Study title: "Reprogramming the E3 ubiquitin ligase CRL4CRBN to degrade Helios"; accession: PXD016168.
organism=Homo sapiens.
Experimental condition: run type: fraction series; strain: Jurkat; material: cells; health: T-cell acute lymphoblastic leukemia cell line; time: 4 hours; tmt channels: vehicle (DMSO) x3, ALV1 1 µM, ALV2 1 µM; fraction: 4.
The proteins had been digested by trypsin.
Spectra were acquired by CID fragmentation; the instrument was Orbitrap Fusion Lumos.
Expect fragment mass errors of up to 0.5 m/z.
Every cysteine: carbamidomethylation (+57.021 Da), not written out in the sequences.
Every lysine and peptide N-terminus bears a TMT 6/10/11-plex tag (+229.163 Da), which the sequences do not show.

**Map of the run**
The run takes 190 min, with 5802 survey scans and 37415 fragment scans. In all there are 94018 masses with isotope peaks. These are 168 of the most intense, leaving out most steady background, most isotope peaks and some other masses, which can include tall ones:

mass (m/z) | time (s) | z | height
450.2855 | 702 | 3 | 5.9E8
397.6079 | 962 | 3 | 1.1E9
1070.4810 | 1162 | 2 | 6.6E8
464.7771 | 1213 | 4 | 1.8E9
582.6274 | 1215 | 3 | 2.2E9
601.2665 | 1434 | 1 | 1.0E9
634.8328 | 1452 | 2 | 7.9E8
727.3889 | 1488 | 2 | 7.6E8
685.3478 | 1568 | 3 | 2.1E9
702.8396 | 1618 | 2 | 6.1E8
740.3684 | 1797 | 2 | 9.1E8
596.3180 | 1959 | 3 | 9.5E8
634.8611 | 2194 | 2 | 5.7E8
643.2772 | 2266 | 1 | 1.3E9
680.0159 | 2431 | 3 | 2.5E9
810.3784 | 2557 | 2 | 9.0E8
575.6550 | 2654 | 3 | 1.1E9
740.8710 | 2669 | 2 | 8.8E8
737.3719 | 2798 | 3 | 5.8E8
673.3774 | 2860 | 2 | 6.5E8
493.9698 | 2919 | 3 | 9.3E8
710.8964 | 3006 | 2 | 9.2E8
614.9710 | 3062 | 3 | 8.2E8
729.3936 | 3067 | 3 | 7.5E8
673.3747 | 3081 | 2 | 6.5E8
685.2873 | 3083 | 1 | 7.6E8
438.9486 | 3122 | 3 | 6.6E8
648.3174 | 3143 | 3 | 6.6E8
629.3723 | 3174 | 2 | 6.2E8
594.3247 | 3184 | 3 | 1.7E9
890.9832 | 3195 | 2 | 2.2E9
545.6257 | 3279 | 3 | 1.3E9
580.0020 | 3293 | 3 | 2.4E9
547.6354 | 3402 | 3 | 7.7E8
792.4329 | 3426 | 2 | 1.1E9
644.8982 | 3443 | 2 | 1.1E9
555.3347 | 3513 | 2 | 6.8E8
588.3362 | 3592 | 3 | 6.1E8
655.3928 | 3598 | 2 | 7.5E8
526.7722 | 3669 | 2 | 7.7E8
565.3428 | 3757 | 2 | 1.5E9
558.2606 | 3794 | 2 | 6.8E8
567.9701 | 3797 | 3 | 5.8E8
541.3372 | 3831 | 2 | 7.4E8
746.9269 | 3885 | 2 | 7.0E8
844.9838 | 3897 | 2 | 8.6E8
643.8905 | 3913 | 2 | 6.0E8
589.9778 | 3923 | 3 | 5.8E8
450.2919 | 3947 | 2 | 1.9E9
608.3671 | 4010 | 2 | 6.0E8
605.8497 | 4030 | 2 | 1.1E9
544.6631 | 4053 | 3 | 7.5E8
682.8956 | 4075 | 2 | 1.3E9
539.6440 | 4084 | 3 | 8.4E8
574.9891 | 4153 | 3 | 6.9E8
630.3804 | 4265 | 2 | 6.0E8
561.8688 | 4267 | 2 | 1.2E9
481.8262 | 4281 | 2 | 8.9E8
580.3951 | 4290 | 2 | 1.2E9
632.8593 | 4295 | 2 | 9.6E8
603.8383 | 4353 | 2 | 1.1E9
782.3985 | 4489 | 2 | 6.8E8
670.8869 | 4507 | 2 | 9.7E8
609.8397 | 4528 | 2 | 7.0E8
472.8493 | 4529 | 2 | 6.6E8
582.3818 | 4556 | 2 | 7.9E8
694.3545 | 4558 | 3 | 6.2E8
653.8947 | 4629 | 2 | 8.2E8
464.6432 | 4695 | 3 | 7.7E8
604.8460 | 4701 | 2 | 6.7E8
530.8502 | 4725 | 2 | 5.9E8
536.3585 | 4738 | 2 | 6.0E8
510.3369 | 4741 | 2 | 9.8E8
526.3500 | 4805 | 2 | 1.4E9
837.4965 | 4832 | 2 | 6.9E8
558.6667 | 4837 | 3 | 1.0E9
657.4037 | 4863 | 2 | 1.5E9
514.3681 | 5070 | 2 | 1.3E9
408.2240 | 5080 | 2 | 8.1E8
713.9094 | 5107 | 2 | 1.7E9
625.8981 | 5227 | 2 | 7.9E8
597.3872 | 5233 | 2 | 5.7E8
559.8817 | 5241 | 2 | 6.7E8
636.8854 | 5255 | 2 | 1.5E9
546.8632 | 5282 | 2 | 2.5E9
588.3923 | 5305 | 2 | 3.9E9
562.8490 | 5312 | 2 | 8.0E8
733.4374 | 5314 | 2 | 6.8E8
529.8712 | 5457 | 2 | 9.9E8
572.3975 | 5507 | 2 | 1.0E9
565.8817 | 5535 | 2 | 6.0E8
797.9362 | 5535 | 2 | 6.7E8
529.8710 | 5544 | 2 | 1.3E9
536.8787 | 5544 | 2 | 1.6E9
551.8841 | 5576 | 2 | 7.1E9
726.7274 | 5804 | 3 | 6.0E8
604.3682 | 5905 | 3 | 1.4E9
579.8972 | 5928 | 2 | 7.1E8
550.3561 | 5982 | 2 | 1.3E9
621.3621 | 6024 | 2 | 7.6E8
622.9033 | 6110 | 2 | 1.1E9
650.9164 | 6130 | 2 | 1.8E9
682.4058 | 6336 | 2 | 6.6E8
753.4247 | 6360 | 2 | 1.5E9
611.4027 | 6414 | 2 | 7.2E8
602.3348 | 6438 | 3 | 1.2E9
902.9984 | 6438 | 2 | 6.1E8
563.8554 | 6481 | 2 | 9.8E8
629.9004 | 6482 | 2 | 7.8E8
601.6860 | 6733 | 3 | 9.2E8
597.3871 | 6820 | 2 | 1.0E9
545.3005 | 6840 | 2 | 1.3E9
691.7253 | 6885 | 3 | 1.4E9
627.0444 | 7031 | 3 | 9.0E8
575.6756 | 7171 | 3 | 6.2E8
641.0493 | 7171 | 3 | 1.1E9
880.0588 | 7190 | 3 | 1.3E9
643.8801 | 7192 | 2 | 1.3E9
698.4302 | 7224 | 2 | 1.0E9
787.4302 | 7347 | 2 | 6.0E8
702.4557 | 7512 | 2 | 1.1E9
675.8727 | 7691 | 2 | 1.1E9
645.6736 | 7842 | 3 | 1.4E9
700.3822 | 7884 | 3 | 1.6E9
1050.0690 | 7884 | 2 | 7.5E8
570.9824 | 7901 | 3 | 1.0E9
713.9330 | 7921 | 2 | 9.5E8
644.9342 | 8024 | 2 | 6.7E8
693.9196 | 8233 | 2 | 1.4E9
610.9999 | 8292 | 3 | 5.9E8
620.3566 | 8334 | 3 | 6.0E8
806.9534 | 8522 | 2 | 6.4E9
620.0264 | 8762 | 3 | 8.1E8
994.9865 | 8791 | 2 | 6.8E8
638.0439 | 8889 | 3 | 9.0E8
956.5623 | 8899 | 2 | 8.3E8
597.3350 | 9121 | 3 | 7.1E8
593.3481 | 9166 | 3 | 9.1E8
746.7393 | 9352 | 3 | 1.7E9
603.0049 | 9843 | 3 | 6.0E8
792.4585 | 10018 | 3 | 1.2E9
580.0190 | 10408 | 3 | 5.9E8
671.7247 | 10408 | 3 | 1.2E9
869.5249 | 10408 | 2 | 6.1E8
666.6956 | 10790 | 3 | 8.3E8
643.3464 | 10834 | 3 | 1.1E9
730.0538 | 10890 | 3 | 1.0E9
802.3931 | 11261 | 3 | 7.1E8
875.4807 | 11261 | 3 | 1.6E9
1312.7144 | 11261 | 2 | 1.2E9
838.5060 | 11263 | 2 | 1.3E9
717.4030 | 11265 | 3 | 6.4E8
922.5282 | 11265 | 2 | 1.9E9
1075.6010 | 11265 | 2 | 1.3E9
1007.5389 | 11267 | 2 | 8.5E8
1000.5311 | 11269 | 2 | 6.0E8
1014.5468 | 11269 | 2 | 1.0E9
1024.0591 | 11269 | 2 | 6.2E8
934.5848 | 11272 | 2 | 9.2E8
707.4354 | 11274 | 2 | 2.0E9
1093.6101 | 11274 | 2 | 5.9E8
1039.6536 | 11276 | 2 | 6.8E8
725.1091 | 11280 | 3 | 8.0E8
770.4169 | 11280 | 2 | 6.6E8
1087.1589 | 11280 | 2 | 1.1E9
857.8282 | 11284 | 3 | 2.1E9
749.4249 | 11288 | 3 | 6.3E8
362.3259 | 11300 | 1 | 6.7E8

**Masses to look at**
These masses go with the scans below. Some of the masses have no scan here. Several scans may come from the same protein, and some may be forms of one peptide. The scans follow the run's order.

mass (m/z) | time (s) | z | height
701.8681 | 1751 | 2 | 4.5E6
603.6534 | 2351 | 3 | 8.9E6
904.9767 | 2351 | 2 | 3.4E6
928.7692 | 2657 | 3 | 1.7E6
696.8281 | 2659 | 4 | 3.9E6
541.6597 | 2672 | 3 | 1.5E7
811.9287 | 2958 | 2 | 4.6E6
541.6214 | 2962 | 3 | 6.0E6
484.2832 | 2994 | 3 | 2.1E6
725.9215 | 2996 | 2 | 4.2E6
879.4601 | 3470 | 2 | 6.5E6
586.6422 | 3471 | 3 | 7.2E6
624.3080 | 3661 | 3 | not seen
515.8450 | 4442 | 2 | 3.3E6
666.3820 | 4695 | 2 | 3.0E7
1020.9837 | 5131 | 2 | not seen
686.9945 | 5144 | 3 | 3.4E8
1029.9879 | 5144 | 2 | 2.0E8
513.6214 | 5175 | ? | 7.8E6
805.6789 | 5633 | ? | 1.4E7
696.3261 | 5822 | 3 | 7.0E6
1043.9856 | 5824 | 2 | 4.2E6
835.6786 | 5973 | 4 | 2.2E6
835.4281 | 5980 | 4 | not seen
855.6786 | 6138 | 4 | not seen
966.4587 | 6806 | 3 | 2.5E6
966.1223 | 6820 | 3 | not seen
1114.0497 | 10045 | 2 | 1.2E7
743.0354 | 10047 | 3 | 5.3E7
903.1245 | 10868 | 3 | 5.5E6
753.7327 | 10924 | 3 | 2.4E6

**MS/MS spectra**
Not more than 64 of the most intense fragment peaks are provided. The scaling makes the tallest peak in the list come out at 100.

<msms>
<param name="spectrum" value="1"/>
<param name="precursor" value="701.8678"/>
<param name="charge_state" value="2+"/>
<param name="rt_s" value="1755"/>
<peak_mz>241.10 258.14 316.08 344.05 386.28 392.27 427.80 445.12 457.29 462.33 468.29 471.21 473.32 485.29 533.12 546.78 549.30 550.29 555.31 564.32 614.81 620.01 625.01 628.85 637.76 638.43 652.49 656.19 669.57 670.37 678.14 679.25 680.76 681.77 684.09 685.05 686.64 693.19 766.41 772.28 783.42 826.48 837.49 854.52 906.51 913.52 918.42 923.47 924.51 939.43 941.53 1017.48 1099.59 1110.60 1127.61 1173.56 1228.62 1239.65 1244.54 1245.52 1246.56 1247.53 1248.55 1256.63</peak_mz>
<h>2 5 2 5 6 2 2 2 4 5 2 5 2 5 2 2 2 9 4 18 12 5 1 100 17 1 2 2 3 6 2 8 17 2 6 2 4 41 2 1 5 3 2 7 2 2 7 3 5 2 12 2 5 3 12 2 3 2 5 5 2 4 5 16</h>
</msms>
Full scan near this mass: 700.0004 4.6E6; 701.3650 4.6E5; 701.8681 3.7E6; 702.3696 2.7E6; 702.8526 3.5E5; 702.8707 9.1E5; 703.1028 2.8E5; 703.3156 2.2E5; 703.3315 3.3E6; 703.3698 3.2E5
Peak assignments: 462.33 (y3), 918.42 (y8), 1017.48 (y9), 386.28 (b1), 485.29 (b2), 783.42 (b5), 854.52 (b6), 941.53 (b7), 1127.61 (b8), 1256.63 (b9), 628.85 (b9^2), 258.14 (y2-18), 468.29 (b2-17), 652.49 (b4-17), 766.41 (b5-17), 837.49 (b6-17), 923.47 (b7-18), 924.51 (b7-17), 1110.60 (b8-17), 1239.65 (b9-17), 457.29 (a2), 826.48 (a6), 1099.59 (a8), 1228.62 (a9), 564.32 (b3-18 or b8^2), 693.19 (parent-18^2)
Proposed peptide: RVPSNASWEQ (secure, 99%)
From: Pre-mRNA-processing factor 40 homolog A (PRPF40A, O75400)

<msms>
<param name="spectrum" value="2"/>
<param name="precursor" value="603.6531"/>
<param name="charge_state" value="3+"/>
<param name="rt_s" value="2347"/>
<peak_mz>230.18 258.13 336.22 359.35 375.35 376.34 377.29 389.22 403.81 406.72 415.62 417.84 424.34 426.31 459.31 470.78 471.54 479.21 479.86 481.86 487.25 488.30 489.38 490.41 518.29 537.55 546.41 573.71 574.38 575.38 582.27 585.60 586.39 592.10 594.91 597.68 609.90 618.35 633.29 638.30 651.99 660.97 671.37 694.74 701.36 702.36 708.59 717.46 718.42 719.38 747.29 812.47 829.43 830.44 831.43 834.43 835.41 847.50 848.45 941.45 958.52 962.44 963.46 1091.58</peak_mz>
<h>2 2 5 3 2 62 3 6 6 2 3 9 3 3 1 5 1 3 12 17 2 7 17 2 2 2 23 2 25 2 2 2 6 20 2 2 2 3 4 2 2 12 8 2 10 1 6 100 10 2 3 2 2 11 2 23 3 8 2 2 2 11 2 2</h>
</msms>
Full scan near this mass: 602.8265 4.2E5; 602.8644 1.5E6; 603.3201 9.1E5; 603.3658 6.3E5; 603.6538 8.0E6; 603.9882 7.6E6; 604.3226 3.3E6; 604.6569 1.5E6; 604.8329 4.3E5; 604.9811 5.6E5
Peak assignments: 376.34 (y1), 489.38 (y2), 718.42 (y4), 847.50 (y5), 424.34 (y5^2), 488.30 (y6^2), 618.35 (y8^2), 459.31 (b2), 574.38 (b3), 671.37 (b4), 834.43 (b5), 417.84 (b5^2), 962.44 (b6), 481.86 (b6^2), 1091.58 (b7), 660.97 (b9^2), 717.46 (b10^2), 359.35 (y1-17), 586.39 (y3-17), 701.36 (y4-17), 830.44 (y5-17), 594.91 (b8-18^2), 651.99 (b9-18^2), 546.41 (b7^2 or a3), 377.29 (y1 isotope), 490.41 (y2 isotope), 575.38 (b3 isotope), 702.36 (y4-17 isotope), 719.38 (y4 isotope), 831.43 (y5-17 isotope), 835.41 (b5 isotope), 848.45 (y5 isotope), 963.46 (b6 isotope)
Proposed peptide: QTDPYQEDNLK (secure, 99%)
From: 5-azacytidine-induced protein 2 (AZI2, Q9H6S1)

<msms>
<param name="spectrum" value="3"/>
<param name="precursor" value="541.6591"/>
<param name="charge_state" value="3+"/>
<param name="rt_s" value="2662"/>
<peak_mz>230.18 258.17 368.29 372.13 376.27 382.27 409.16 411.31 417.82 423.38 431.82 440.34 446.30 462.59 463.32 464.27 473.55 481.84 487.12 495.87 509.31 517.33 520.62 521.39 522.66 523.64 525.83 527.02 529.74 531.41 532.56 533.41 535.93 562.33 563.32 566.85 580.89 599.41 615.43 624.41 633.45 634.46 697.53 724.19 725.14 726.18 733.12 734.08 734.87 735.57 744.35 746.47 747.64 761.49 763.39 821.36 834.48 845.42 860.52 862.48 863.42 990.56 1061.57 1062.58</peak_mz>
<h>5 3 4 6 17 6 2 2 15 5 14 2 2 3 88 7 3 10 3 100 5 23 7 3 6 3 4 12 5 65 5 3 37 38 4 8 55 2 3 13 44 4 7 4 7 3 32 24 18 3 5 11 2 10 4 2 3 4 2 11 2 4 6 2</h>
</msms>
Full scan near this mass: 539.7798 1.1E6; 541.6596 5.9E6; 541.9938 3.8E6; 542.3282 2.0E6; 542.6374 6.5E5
Peak assignments: 376.27 (y1), 463.32 (y2), 562.33 (y3), 633.45 (y4), 761.49 (y5), 860.52 (y6), 258.17 (b2^2), 763.39 (b4), 382.27 (b4^2), 862.48 (b5), 431.82 (b5^2), 990.56 (b6), 495.87 (b6^2), 1061.57 (b7), 531.41 (b7^2), 580.89 (b8^2), 624.41 (b9^2), 446.30 (y2-17), 746.47 (b4-17), 535.93 (parent-18^3), 464.27 (y2 isotope), 563.32 (y3 isotope), 634.46 (y4 isotope), 747.64 (b4-17 isotope), 863.42 (b5 isotope), 1062.58 (b7 isotope)
Proposed peptide: RETFVQAVSK (secure, 99%)
From: Condensin-2 complex subunit G2 (NCAPG2, Q86XI2)

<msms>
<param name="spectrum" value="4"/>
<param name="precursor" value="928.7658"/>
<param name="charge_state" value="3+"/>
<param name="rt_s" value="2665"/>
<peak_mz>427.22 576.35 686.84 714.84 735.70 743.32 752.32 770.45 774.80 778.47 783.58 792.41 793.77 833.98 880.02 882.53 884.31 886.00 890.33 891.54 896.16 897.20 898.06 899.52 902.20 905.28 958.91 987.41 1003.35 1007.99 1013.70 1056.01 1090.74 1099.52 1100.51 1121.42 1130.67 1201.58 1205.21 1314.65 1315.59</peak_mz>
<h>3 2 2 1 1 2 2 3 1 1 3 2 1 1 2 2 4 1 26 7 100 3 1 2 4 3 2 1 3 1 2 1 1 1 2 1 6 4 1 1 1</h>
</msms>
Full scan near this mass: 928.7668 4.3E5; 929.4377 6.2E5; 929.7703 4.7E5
Peak assignments: 770.45 (y5), 1100.51 (y8), 1201.58 (y9), 1314.65 (y10), 1130.67 (y18^2), 1003.35 (b7), 792.41 (b12^2), 427.22 (b3-98), 905.28 (b7-98), 1121.42 (b9-98), 743.32 (b12-98^2), 958.91 (b16-98^2), 896.16 (parent-98^3), 1315.59 (y10 isotope)
Proposed peptide: AGS[Phospho]SEFDSEHNLTSNEGHSLK (probable, 85%) or AGSS[Phospho]EFDSEHNLTSNEGHSLK (outside chance, 10%)
These differ only in where the modification sits.
From: RAS protein activator like-3 (RASAL3, Q86YV0)

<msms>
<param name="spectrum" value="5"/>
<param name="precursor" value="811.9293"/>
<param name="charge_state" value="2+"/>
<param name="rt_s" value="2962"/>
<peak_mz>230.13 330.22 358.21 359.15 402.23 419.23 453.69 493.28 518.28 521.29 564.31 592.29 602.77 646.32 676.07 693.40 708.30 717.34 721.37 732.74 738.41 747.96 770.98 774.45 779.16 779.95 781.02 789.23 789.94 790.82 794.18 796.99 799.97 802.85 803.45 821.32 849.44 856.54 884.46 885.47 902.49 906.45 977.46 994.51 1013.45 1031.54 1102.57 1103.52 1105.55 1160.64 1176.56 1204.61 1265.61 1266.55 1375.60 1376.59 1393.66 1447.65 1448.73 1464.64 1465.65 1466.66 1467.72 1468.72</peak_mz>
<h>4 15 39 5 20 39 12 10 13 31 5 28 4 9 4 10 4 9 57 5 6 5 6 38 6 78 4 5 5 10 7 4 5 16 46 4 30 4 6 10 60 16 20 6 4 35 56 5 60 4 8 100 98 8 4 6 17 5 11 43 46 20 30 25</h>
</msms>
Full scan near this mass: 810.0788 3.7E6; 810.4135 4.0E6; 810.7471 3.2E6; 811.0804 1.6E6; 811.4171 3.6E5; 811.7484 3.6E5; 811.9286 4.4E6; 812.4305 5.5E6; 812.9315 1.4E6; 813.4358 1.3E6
Peak assignments: 419.23 (y3), 518.28 (y4), 646.32 (y5), 717.34 (y6), 774.45 (y7), 902.49 (y8), 1031.54 (y9), 1102.57 (y10), 1265.61 (y11), 358.21 (b1), 521.29 (b2), 592.29 (b3), 721.37 (b4), 849.44 (b5), 906.45 (b6), 977.46 (b7), 1105.55 (b8), 1204.61 (b9), 1448.73 (b11), 402.23 (y3-17), 884.46 (y8-18), 885.47 (y8-17), 1013.45 (y9-18), 330.22 (a1), 493.28 (a2), 564.31 (a3), 693.40 (a4), 821.32 (a5), 1176.56 (a9), 802.85 (parent-18^2), 359.15 (b1 isotope), 1103.52 (y10 isotope), 1266.55 (y11 isotope)
Proposed peptide: QYAEQGAQVPFR (secure, 99%)
From: Retinoic acid-induced protein 1 (RAI1, Q7Z5J4)

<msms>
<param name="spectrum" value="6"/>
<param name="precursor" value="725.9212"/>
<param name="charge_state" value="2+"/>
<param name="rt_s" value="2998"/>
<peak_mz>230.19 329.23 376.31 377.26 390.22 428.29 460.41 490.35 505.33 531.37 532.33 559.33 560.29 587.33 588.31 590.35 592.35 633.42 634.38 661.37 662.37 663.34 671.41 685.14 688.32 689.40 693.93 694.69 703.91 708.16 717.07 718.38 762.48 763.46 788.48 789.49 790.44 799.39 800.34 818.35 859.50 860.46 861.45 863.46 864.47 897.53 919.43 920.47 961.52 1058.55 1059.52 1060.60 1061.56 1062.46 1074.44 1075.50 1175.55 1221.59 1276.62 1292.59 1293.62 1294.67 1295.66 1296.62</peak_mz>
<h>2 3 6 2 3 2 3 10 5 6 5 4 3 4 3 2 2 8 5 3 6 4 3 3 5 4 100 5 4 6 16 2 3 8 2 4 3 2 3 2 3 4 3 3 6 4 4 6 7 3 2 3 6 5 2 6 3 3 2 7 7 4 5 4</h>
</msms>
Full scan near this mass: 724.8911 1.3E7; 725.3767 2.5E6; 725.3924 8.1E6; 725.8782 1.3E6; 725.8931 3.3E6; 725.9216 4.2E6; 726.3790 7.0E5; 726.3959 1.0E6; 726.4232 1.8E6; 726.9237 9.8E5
Peak assignments: 376.31 (y1), 490.35 (y2), 662.37 (y4), 763.46 (y5), 329.23 (b1), 428.29 (b2), 789.49 (b5), 961.52 (b7), 1075.50 (b8), 587.33 (y3-18), 859.50 (y6-17), 1058.55 (b8-17), 717.07 (parent-18^2), 377.26 (y1 isotope), 1059.52 (b8-17 isotope)
Proposed peptide: VVM[Oxidation]ITGDNK (secure, 99%)
From: Sarcoplasmic/endoplasmic reticulum calcium ATPase 3 (ATP2A3, Q93084)

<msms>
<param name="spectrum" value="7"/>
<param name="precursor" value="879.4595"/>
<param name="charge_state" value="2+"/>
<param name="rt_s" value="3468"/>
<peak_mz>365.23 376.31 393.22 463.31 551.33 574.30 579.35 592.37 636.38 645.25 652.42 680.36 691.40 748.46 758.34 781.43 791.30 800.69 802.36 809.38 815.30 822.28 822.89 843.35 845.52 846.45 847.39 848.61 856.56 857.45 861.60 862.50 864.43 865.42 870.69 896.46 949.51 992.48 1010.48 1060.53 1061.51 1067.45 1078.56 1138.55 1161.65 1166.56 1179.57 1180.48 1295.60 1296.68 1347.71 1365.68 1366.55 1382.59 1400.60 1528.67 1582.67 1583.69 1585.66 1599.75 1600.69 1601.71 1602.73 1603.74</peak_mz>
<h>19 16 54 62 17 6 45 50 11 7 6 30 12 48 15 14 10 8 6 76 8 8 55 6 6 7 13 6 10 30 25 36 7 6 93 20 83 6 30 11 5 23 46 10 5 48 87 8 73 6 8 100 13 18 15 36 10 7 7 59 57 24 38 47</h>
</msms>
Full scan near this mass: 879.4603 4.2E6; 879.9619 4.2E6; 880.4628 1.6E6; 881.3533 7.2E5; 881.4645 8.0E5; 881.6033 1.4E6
Peak assignments: 376.31 (y1), 463.31 (y2), 592.37 (y3), 691.40 (y4), 748.46 (y5), 862.50 (y6), 949.51 (y7), 1078.56 (y8), 1179.57 (y9), 1365.68 (y10), 393.22 (b1), 579.35 (b2), 680.36 (b3), 809.38 (b4), 896.46 (b5), 1010.48 (b6), 1067.45 (b7), 1166.56 (b8), 1295.60 (b9), 1382.59 (b10), 574.30 (y3-18), 845.52 (y6-17), 1060.53 (y8-18), 1161.65 (y9-18), 1347.71 (y10-18), 791.30 (b4-18), 992.48 (b6-18), 365.23 (a1), 551.33 (a2), 652.42 (a3), 781.43 (a4), 1138.55 (a8), 870.69 (parent-18^2), 1180.48 (y9 isotope), 1296.68 (b9 isotope), 1366.55 (y10 isotope)
Proposed peptide: YWTESNGVESK (secure, 99%)
From: Maternal embryonic leucine zipper kinase (MELK, Q14680)

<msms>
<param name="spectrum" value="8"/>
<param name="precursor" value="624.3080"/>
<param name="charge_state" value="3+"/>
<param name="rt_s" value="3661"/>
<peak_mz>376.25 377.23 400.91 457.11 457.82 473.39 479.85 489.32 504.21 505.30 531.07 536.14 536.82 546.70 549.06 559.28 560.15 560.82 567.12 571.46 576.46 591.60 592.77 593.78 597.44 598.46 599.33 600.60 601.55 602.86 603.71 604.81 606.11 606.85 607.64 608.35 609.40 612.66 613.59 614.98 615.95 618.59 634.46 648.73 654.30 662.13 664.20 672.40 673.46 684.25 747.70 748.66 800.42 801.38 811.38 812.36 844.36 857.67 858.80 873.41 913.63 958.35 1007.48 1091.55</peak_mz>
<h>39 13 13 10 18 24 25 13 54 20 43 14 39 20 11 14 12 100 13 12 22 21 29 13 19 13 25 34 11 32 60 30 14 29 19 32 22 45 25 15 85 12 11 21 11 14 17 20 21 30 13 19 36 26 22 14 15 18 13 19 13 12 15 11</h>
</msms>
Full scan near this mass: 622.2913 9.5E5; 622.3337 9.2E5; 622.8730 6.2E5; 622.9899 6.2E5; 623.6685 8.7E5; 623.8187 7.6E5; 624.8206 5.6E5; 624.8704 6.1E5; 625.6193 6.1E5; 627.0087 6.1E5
Peak assignments: 664.20 (y6), 811.38 (y7), 958.35 (y8), 479.85 (y8^2), 536.14 (y9^2), 600.60 (y10^2), 559.28 (b3), 672.40 (b4), 800.42 (b5), 913.63 (b6), 531.07 (b7^2), 662.13 (b9^2), 618.59 (parent-18^3), 812.36 (y7 isotope)
Proposed peptide: IESIQLM[Oxidation]M[Oxidation]DSETGR (secure, 99%)
From: RNA-binding protein 39 (RBM39, Q14498)

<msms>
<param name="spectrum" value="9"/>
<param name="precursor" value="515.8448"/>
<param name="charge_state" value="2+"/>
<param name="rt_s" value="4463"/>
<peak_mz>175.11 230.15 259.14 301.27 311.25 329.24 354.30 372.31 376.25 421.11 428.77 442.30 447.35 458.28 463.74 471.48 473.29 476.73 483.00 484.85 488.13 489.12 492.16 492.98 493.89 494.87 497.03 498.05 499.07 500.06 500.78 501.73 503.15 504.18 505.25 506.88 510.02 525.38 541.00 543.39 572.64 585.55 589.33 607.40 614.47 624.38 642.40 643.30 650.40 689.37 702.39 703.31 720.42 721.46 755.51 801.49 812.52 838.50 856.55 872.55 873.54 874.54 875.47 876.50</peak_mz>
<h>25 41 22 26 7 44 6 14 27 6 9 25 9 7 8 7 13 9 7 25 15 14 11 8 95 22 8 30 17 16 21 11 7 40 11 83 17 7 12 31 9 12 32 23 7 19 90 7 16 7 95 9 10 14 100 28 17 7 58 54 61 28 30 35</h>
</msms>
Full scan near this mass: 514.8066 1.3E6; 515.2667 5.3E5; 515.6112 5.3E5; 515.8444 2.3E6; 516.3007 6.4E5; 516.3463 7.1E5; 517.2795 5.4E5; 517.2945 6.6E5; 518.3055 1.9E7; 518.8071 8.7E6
Peak assignments: 175.11 (y1), 589.33 (y5), 702.39 (y6), 329.24 (b1), 442.30 (b2), 543.39 (b3), 642.40 (b4), 755.51 (b5), 856.55 (b6), 259.14 (y2-17), 525.38 (b3-18), 624.38 (b4-18), 838.50 (b6-18), 301.27 (a1), 614.47 (a4), 506.88 (parent-18^2), 643.30 (b4 isotope), 703.31 (y6 isotope)
Proposed peptide: VITVLTR (secure, 99%)
From: Maternal embryonic leucine zipper kinase (MELK, Q14680)

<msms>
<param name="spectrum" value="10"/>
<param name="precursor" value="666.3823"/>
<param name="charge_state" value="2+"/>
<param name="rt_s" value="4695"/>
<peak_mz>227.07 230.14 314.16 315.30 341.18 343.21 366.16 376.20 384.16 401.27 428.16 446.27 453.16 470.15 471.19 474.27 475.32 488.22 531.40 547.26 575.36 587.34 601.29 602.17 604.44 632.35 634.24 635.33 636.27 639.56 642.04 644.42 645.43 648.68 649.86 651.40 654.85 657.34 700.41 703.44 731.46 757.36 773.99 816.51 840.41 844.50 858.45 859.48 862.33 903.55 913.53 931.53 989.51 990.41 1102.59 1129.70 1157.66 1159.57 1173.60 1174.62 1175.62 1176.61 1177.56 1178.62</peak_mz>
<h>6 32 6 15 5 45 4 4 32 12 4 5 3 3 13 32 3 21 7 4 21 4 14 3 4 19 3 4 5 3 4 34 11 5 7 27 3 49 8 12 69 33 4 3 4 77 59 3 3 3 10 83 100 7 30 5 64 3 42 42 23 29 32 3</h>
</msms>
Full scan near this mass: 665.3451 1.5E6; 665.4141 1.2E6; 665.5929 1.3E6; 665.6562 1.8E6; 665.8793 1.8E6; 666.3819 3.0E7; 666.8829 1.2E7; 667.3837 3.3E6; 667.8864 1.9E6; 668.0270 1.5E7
Peak assignments: 401.27 (y3), 488.22 (y4), 601.29 (y5), 700.41 (y6), 757.36 (y7), 858.45 (y8), 989.51 (y9), 343.21 (b1), 474.27 (b2), 575.36 (b3), 632.35 (b4), 731.46 (b5), 844.50 (b6), 931.53 (b7), 1157.66 (b9), 384.16 (y3-17), 470.15 (y4-18), 471.19 (y4-17), 840.41 (y8-18), 913.53 (b7-18), 315.30 (a1), 446.27 (a2), 547.26 (a3), 604.44 (a4), 703.44 (a5), 816.51 (a6), 903.55 (a7), 1129.70 (a9), 657.34 (parent-18^2), 475.32 (b2 isotope), 602.17 (y5 isotope), 859.48 (y8 isotope), 990.41 (y9 isotope)
Proposed peptide: LMTGVISPER (secure, 99%)
From: Maternal embryonic leucine zipper kinase (MELK, Q14680)

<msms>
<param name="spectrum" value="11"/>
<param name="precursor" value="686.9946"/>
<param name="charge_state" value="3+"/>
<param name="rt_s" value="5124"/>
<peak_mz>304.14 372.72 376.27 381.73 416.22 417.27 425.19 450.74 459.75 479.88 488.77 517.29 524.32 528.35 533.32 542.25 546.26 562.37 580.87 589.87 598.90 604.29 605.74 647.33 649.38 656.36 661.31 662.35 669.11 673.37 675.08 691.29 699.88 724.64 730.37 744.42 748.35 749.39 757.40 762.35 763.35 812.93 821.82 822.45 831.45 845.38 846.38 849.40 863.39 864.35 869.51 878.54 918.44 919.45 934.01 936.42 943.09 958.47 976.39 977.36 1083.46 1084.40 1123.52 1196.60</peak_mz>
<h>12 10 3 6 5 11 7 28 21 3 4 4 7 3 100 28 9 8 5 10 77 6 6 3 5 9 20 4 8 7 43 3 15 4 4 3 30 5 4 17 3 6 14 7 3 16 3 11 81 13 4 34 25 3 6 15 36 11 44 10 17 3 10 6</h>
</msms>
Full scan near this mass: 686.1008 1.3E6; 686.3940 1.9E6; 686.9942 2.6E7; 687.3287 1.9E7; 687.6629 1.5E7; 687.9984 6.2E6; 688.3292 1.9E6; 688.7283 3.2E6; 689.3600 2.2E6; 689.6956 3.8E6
Peak assignments: 304.14 (y2), 417.27 (y3), 546.26 (y4), 661.31 (y5), 748.35 (y6), 863.39 (y7), 976.39 (y8), 488.77 (y8^2), 1123.52 (y9), 562.37 (y9^2), 605.74 (y10^2), 649.38 (y11^2), 517.29 (b3), 604.29 (b4), 691.29 (b5), 762.35 (b6), 849.40 (b7), 936.42 (b8), 1083.46 (b9), 542.25 (b9^2), 1196.60 (b10), 598.90 (b10^2), 656.36 (b11^2), 699.88 (b12^2), 757.40 (b13^2), 821.82 (b14^2), 878.54 (b15^2), 943.09 (b16^2), 528.35 (y4-18), 730.37 (y6-18), 845.38 (y7-18), 958.47 (y8-18), 673.37 (b5-18), 744.42 (b6-18), 831.45 (b7-18), 918.44 (b8-18), 459.75 (b8-18^2), 533.32 (b9-18^2), 589.87 (b10-18^2), 647.33 (b11-18^2), 812.93 (b14-18^2), 869.51 (b15-18^2), 934.01 (b16-18^2), 662.35 (y5 isotope), 749.39 (y6 isotope), 763.35 (b6 isotope), 864.35 (y7 isotope), 919.45 (b8-18 isotope), 977.36 (y8 isotope), 1084.40 (b9 isotope)
Proposed peptide: TDASSASSFLDSDELER (secure, 99%)
From: RNA-binding protein 39 (RBM39, Q14498)

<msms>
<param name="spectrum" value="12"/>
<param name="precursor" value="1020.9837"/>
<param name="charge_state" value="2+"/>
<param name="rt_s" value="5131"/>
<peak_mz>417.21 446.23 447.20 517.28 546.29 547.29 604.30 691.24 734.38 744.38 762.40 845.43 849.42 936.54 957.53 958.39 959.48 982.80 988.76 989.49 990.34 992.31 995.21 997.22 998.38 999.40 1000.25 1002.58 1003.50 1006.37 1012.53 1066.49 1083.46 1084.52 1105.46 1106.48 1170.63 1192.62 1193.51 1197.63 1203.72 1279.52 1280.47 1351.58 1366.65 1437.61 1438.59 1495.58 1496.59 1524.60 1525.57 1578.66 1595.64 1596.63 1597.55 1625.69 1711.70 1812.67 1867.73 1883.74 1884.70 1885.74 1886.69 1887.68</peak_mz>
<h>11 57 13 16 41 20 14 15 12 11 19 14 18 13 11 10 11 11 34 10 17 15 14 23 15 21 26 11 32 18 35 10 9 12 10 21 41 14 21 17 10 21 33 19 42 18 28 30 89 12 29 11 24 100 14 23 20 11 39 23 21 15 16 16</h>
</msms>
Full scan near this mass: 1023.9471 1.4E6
Peak assignments: 417.21 (y3), 546.29 (y4), 845.43 (y7), 958.39 (y8), 1105.46 (y9), 1192.62 (y10), 1279.52 (y11), 1437.61 (y13), 1524.60 (y14), 1595.64 (y15), 446.23 (b2), 517.28 (b3), 604.30 (b4), 691.24 (b5), 762.40 (b6), 849.42 (b7), 936.54 (b8), 1083.46 (b9), 1495.58 (b13), 1578.66 (y15-17), 744.38 (b6-18), 734.38 (a6), 1596.63 (a14), 447.20 (b2 isotope), 547.29 (y4 isotope)
Proposed peptide: TDASSASSFLDSD[Dehydrated]ELER (outside chance, 35%) or TDASSASSFLD[Dehydrated]SDELER (outside chance, 35%) or TDASSASSFLDS[Dehydrated]DELER (outside chance, 15%)
These differ only in where the modification sits.
From: RNA-binding protein 39 (RBM39, Q14498)

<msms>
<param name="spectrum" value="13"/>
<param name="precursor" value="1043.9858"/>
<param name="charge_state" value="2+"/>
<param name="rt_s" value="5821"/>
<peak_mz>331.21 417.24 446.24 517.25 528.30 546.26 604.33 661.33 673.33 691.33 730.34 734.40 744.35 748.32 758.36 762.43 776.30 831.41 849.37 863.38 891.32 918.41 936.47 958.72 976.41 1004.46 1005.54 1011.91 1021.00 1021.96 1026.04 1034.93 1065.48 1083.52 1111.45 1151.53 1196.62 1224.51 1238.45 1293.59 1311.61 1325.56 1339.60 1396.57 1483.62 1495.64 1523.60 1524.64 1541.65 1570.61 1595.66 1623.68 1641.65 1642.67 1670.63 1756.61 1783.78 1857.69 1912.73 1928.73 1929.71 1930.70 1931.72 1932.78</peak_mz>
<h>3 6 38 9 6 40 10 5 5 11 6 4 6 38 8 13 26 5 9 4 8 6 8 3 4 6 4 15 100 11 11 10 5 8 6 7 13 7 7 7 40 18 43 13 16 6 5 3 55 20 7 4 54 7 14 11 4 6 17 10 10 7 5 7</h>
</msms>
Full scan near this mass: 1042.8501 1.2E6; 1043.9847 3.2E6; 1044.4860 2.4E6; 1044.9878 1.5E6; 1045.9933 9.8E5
Compared with scan 11, this peptide measures about 28.00 Da heavier. Shared peaks include that scan's b6, b7, b8, b9, b10, y3, y4 and y5. Moved by the same mass: that scan's y6 to 776.30, y7 to 891.32, y8 to 1004.46, y9 to 1151.53.
Peak assignments: 417.24 (y3), 546.26 (y4), 661.33 (y5), 776.30 (y6), 891.32 (y7), 1004.46 (y8), 1151.53 (y9), 1238.45 (y10), 1325.56 (y11), 1396.57 (y12), 1483.62 (y13), 1570.61 (y14), 1641.65 (y15), 1756.61 (y16), 331.21 (b1), 446.24 (b2), 517.25 (b3), 604.33 (b4), 691.33 (b5), 762.43 (b6), 849.37 (b7), 936.47 (b8), 1083.52 (b9), 1196.62 (b10), 1311.61 (b11), 1541.65 (b13), 1670.63 (b14), 1783.78 (b15), 1912.73 (b16), 528.30 (y4-18), 758.36 (y6-18), 1623.68 (y15-18), 673.33 (b5-18), 744.35 (b6-18), 831.41 (b7-18), 918.41 (b8-18), 1065.48 (b9-18), 1293.59 (b11-18), 1523.60 (b13-18), 734.40 (a6), 1034.93 (parent-18^2), 1005.54 (y8 isotope)
Proposed peptide: TDASSASSFLDS[Formyl]DELER (probable, 90%)
From: RNA-binding protein 39 (RBM39, Q14498)

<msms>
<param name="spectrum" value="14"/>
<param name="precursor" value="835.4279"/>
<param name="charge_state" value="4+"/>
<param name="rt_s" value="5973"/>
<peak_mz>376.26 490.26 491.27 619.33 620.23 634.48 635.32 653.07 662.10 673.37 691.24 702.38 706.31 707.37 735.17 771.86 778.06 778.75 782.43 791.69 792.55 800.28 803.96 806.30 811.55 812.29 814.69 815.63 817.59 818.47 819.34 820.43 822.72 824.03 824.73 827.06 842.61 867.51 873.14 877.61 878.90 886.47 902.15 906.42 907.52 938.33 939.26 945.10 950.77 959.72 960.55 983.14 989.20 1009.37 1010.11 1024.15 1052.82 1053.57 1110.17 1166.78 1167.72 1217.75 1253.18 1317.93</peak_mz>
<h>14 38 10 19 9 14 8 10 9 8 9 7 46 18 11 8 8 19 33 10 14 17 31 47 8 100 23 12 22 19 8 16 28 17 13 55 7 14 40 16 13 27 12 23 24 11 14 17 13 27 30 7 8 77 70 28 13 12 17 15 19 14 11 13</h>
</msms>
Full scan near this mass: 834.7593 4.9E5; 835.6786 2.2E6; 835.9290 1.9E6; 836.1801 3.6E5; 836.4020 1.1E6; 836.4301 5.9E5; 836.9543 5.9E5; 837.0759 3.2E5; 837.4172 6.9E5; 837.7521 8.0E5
Peak assignments: 376.26 (y1), 490.26 (y2), 619.33 (y3), 706.31 (y4), 906.42 (y6), 878.90 (y14^2), 989.20 (y25^3), 735.17 (b12^2), 842.61 (b14^2), 959.72 (b16^2), 1009.37 (b17^2), 1052.82 (b18^2), 1166.78 (b20^2), 702.38 (y11-18^2), 983.14 (y25-18^3), 491.27 (y2 isotope), 620.23 (y3 isotope), 707.37 (y4 isotope)
Proposed peptide: SGIGDRPLQDLSNTSFVSNNTAESENK (secure, 99%)
From: Shugoshin 2 (SGO2, Q562F6)

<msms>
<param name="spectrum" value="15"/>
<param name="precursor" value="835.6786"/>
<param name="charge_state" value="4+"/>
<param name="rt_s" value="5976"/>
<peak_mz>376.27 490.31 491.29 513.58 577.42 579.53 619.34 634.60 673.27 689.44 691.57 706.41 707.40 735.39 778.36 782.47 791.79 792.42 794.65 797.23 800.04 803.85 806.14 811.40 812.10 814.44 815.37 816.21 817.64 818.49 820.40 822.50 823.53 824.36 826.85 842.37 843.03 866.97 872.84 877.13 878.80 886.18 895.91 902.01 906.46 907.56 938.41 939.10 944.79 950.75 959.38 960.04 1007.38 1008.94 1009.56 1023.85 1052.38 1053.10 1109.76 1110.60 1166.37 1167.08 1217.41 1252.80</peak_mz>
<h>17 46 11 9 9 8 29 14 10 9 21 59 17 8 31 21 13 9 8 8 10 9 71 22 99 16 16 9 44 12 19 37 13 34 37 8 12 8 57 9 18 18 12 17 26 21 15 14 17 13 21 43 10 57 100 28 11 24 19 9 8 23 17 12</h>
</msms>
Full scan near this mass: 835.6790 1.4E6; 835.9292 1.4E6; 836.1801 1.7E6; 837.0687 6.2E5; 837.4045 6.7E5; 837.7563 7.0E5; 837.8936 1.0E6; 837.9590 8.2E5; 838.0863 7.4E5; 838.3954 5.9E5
Peak assignments: 376.27 (y1), 490.31 (y2), 619.34 (y3), 706.41 (y4), 906.46 (y6), 1007.38 (y7), 878.80 (y14^2), 513.58 (b8^2), 577.42 (b9^2), 691.57 (b11^2), 791.79 (b13^2), 842.37 (b14^2), 886.18 (b15^2), 959.38 (b16^2), 1008.94 (b17^2), 1109.76 (b19^2), 1167.08 (b20^2), 1217.41 (b21^2), 1252.80 (b22^2), 689.44 (y4-17), 797.23 (b6-18), 877.13 (b15-18^2), 491.29 (y2 isotope), 707.40 (y4 isotope)
Proposed peptide: SGIGDRPLQDLSNTSFVSNNTAESENK with an M+1 precursor (probable, 95%)
From: Shugoshin 2 (SGO2, Q562F6)

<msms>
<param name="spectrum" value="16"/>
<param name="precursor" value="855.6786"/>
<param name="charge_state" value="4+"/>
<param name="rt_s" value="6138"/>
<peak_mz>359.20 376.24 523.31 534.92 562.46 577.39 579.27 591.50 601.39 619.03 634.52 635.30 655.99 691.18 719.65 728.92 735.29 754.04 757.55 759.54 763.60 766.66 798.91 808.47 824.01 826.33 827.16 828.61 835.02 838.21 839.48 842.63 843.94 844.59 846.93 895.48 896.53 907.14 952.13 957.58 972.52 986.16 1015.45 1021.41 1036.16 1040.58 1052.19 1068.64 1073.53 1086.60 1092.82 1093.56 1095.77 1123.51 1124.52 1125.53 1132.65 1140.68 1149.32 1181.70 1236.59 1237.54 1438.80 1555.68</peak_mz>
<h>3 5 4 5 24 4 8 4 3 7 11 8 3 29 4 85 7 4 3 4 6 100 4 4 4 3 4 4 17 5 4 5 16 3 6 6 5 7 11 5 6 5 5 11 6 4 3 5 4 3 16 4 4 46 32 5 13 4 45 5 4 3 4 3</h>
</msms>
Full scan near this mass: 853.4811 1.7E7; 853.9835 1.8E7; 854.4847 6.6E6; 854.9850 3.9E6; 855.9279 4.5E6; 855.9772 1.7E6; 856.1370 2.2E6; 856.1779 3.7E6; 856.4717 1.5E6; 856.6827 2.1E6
Peak assignments: 808.47 (y7), 895.48 (y8), 1123.51 (y10), 562.46 (y10^2), 1236.59 (y11), 759.54 (y14^2), 839.48 (b12^2), 952.13 (b14^2), 1036.16 (b16^2), 691.18 (b16^3), 1092.82 (b17^2), 728.92 (b17^3), 1149.32 (b18^2), 766.66 (b18^3), 1021.41 (y27^3 or b25^3), 1124.52 (y10 isotope), 1237.54 (y11 isotope)
Proposed peptide: ENDEDDVHQRPLPQPALLPMSSNTFPSR (probable, 90%)
From: Lymphocyte cytosolic protein 2 (LCP2, Q13094)

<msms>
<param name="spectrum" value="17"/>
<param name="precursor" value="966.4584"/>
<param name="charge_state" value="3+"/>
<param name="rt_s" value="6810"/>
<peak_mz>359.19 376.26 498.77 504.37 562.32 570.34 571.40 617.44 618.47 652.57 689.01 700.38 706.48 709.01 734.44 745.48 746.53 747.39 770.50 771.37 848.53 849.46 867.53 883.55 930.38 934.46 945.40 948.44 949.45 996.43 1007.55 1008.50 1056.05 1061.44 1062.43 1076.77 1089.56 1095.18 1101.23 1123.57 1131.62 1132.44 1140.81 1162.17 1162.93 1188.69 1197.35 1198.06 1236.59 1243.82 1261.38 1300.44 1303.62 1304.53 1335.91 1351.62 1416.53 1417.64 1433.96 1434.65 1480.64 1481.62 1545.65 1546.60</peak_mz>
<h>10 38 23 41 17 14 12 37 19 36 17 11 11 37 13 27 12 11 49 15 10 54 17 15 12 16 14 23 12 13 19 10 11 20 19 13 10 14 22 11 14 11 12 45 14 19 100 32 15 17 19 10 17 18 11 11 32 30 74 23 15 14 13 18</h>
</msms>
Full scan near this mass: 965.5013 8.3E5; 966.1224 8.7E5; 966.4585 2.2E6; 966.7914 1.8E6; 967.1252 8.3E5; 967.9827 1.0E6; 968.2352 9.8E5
Peak assignments: 376.26 (y1), 504.37 (y2), 617.44 (y3), 745.48 (y4), 1007.55 (y6), 1236.59 (y8), 1351.62 (y9), 1480.64 (y10), 359.19 (b1), 570.34 (b3), 770.50 (b5), 930.38 (b6), 1061.44 (b7), 1303.62 (b9), 1416.53 (b10), 709.01 (b10^2), 1545.65 (b11), 945.40 (b14^2), 1076.77 (b16^2), 1140.81 (b17^2), 1197.35 (b18^2), 1131.62 (b17-18^2), 618.47 (y3 isotope), 746.53 (y4 isotope), 771.37 (b5 isotope), 1008.50 (y6 isotope), 1417.64 (b10 isotope), 1481.62 (y10 isotope)
Proposed peptide: EPNAECMNQIEDNDDFQLQK with an M+1 precursor (secure, 98%)
From: Shugoshin 2 (SGO2, Q562F6)

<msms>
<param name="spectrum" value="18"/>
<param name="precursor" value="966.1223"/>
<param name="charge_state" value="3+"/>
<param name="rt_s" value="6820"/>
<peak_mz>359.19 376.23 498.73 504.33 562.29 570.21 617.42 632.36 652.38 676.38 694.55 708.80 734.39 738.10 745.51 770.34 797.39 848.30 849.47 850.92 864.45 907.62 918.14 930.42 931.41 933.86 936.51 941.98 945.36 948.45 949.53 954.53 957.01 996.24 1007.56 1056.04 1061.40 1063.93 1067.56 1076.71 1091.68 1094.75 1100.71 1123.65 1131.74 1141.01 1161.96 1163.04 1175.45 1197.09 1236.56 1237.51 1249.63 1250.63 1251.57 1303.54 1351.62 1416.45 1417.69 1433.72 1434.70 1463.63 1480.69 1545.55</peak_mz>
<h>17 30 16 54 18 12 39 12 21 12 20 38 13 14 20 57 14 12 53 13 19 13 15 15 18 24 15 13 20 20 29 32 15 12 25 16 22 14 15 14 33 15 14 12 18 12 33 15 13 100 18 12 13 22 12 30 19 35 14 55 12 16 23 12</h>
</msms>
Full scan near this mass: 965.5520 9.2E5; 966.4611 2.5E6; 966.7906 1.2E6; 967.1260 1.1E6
Peak assignments: 376.23 (y1), 504.33 (y2), 617.42 (y3), 745.51 (y4), 1007.56 (y6), 1236.56 (y8), 1351.62 (y9), 676.38 (y9^2), 1480.69 (y10), 797.39 (y11^2), 1063.93 (y15^2), 359.19 (b1), 570.21 (b3), 770.34 (b5), 930.42 (b6), 1061.40 (b7), 1175.45 (b8), 1303.54 (b9), 708.80 (b10^2), 1545.55 (b11), 945.36 (b14^2), 1076.71 (b16^2), 1197.09 (b18^2), 1463.63 (y10-17), 936.51 (b14-18^2), 1067.56 (b16-18^2), 1237.51 (y8 isotope)
Proposed peptide: EPNAECMNQIEDNDDFQLQK (secure, 99%)
From: Shugoshin 2 (SGO2, Q562F6)

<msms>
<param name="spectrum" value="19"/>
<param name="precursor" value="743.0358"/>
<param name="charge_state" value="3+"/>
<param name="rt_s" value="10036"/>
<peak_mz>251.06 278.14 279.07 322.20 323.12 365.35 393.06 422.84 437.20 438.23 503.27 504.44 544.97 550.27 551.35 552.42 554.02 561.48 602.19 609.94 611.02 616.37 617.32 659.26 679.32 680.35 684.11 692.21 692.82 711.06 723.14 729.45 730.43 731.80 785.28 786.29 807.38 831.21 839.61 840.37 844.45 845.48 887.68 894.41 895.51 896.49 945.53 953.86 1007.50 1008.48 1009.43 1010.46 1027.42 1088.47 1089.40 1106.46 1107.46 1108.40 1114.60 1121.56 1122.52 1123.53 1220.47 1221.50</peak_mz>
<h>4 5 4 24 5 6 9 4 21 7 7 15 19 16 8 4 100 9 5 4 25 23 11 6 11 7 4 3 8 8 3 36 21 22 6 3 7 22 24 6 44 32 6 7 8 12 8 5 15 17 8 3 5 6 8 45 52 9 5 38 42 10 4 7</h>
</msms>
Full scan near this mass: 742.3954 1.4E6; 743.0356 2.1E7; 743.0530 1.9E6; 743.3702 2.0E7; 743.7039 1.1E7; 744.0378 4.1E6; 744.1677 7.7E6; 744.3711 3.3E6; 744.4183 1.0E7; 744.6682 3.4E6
Peak assignments: 322.20 (y2), 437.20 (y3), 550.27 (y4), 679.32 (y5), 807.38 (y6), 894.41 (y7), 1106.46 (y9), 554.02 (y9^2), 1220.47 (y10), 611.02 (y10^2), 692.21 (y11^2), 503.27 (b2), 616.37 (b3), 729.45 (b4), 844.45 (b5), 1007.50 (b6), 504.44 (b6^2), 1121.56 (b7), 561.48 (b7^2), 609.94 (b8^2), 711.06 (b10^2), 839.61 (b12^2), 1088.47 (y9-18), 544.97 (y9-18^2), 438.23 (y3 isotope), 551.35 (y4 isotope), 617.32 (b3 isotope), 680.35 (y5 isotope), 730.43 (b4 isotope)
Proposed peptide: CLLIDYNPDSQELDFR (secure, 99%)
From: Suppressor of SWI4 1 homolog (PPAN, Q9NQ55)

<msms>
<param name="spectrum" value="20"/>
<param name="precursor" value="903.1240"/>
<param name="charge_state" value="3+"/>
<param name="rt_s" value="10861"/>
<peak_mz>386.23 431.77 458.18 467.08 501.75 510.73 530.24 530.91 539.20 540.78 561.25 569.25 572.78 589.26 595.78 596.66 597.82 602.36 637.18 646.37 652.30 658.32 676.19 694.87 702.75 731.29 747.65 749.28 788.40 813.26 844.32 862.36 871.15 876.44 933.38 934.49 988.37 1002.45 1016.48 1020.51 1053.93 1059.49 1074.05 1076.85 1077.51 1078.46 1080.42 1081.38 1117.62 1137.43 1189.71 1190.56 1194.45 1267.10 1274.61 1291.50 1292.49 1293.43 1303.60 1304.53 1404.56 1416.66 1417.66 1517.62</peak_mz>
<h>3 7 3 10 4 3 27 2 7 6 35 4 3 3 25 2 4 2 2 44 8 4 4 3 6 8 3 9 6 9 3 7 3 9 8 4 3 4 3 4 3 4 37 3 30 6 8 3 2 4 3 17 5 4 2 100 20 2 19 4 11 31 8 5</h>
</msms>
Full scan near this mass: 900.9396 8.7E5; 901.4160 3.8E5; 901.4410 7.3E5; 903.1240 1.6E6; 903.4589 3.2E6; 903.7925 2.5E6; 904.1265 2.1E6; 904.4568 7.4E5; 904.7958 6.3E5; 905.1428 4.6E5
Peak assignments: 676.19 (y5), 813.26 (y6), 1080.42 (y9), 540.78 (y9^2), 1137.43 (y10), 569.25 (y10^2), 1194.45 (y11), 597.82 (y11^2), 1291.50 (y12), 646.37 (y12^2), 1404.56 (y13), 702.75 (y13^2), 1517.62 (y14), 589.26 (b3), 749.28 (b4), 862.36 (b5), 933.38 (b6), 467.08 (b6^2), 1020.51 (b7), 1077.51 (b8), 1190.56 (b9), 595.78 (b9^2), 1303.60 (b10), 652.30 (b10^2), 1416.66 (b11), 1016.48 (b18^2), 1074.05 (b19^2), 1267.10 (b22^2), 731.29 (b4-18), 1002.45 (b7-18), 1059.49 (b8-18), 561.25 (y4 or a3), 934.49 (b6 isotope), 1078.46 (b8 isotope), 1081.38 (y9 isotope), 1292.49 (y12 isotope), 1304.53 (b10 isotope), 1417.66 (b11 isotope)
Proposed peptide: VMECLASGILLPGGPGLHDPCER (secure, 99%)
From: Spermatid perinuclear RNA-binding protein (STRBP, Q96SI9)

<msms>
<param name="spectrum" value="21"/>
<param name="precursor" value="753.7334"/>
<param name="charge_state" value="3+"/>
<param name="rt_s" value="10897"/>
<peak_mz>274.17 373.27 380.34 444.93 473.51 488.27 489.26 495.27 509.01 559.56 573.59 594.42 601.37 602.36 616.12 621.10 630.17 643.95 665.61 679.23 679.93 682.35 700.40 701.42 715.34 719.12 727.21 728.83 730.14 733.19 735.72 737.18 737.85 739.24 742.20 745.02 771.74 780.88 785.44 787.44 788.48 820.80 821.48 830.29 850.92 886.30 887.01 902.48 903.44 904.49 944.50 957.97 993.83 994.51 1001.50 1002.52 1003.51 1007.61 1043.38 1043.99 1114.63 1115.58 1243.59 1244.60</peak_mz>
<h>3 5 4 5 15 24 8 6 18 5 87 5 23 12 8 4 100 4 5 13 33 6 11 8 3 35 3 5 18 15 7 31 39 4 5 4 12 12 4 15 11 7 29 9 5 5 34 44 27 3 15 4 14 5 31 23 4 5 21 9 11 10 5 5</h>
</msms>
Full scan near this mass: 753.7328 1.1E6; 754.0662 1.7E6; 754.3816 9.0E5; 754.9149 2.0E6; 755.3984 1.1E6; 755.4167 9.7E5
Peak assignments: no assignments
Proposed peptide: unknown

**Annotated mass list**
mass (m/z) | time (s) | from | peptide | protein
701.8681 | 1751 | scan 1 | RVPSNASWEQ | PRPF40A
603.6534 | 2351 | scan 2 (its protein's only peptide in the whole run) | QTDPYQEDNLK | AZI2 (rests on one peptide)
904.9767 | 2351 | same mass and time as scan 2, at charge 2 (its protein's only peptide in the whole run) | QTDPYQEDNLK | AZI2 (rests on one peptide)
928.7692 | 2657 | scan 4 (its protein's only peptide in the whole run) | AGS[Phospho]SEFDSEHNLTSNEGHSLK (site uncertain) | RASAL3 (rests on one peptide)
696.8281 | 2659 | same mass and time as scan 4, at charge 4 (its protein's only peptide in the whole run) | AGS[Phospho]SEFDSEHNLTSNEGHSLK (site uncertain) | RASAL3 (rests on one peptide)
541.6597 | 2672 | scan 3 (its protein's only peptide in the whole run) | RETFVQAVSK | NCAPG2 (rests on one peptide)
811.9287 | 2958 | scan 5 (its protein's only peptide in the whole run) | QYAEQGAQVPFR | RAI1 (rests on one peptide)
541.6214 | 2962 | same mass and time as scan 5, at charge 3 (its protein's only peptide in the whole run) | QYAEQGAQVPFR | RAI1 (rests on one peptide)
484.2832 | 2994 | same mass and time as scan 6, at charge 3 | VVM[Oxidation]ITGDNK | ATP2A3
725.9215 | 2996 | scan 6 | VVM[Oxidation]ITGDNK | ATP2A3
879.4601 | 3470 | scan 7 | YWTESNGVESK | MELK
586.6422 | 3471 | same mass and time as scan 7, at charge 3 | YWTESNGVESK | MELK
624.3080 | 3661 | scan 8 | IESIQLM[Oxidation]M[Oxidation]DSETGR | RBM39
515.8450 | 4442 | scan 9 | VITVLTR | MELK
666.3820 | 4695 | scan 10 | LMTGVISPER | MELK
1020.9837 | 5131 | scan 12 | TDASSASSFLDSD[Dehydrated]ELER (site uncertain) | RBM39
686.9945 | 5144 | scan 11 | TDASSASSFLDSDELER | RBM39
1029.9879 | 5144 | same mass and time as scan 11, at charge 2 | TDASSASSFLDSDELER | RBM39
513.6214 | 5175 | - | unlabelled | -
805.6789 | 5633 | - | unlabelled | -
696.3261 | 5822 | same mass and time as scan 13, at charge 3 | TDASSASSFLDS[Formyl]DELER | RBM39
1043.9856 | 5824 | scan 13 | TDASSASSFLDS[Formyl]DELER | RBM39
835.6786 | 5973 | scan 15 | SGIGDRPLQDLSNTSFVSNNTAESENK with an M+1 precursor | SGO2
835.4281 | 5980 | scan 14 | SGIGDRPLQDLSNTSFVSNNTAESENK | SGO2
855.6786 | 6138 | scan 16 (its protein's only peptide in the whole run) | ENDEDDVHQRPLPQPALLPMSSNTFPSR | LCP2 (rests on one peptide)
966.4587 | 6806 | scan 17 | EPNAECMNQIEDNDDFQLQK with an M+1 precursor | SGO2
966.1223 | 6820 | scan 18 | EPNAECMNQIEDNDDFQLQK | SGO2
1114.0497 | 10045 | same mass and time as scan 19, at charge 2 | CLLIDYNPDSQELDFR | PPAN
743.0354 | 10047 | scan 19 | CLLIDYNPDSQELDFR | PPAN
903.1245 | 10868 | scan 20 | VMECLASGILLPGGPGLHDPCER | STRBP
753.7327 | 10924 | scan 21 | unlabelled | -

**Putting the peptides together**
- Scans 7, 9 and 10: 3 peptides of Maternal embryonic leucine zipper kinase (MELK, Q14680). These scans cover residues 396-406, 492-501 and 537-543 of its 651 residues.
- Scans 8, 11, 12 and 13: 2 peptides of RNA-binding protein 39 (RBM39, Q14498). These scans cover residues 276-289 and 330-346 of its 530 residues.
- Scans 14, 15, 17 and 18: 2 peptides of Shugoshin 2 (SGO2, Q562F6). These scans cover residues 339-358 and 1208-1234 of its 1265 residues.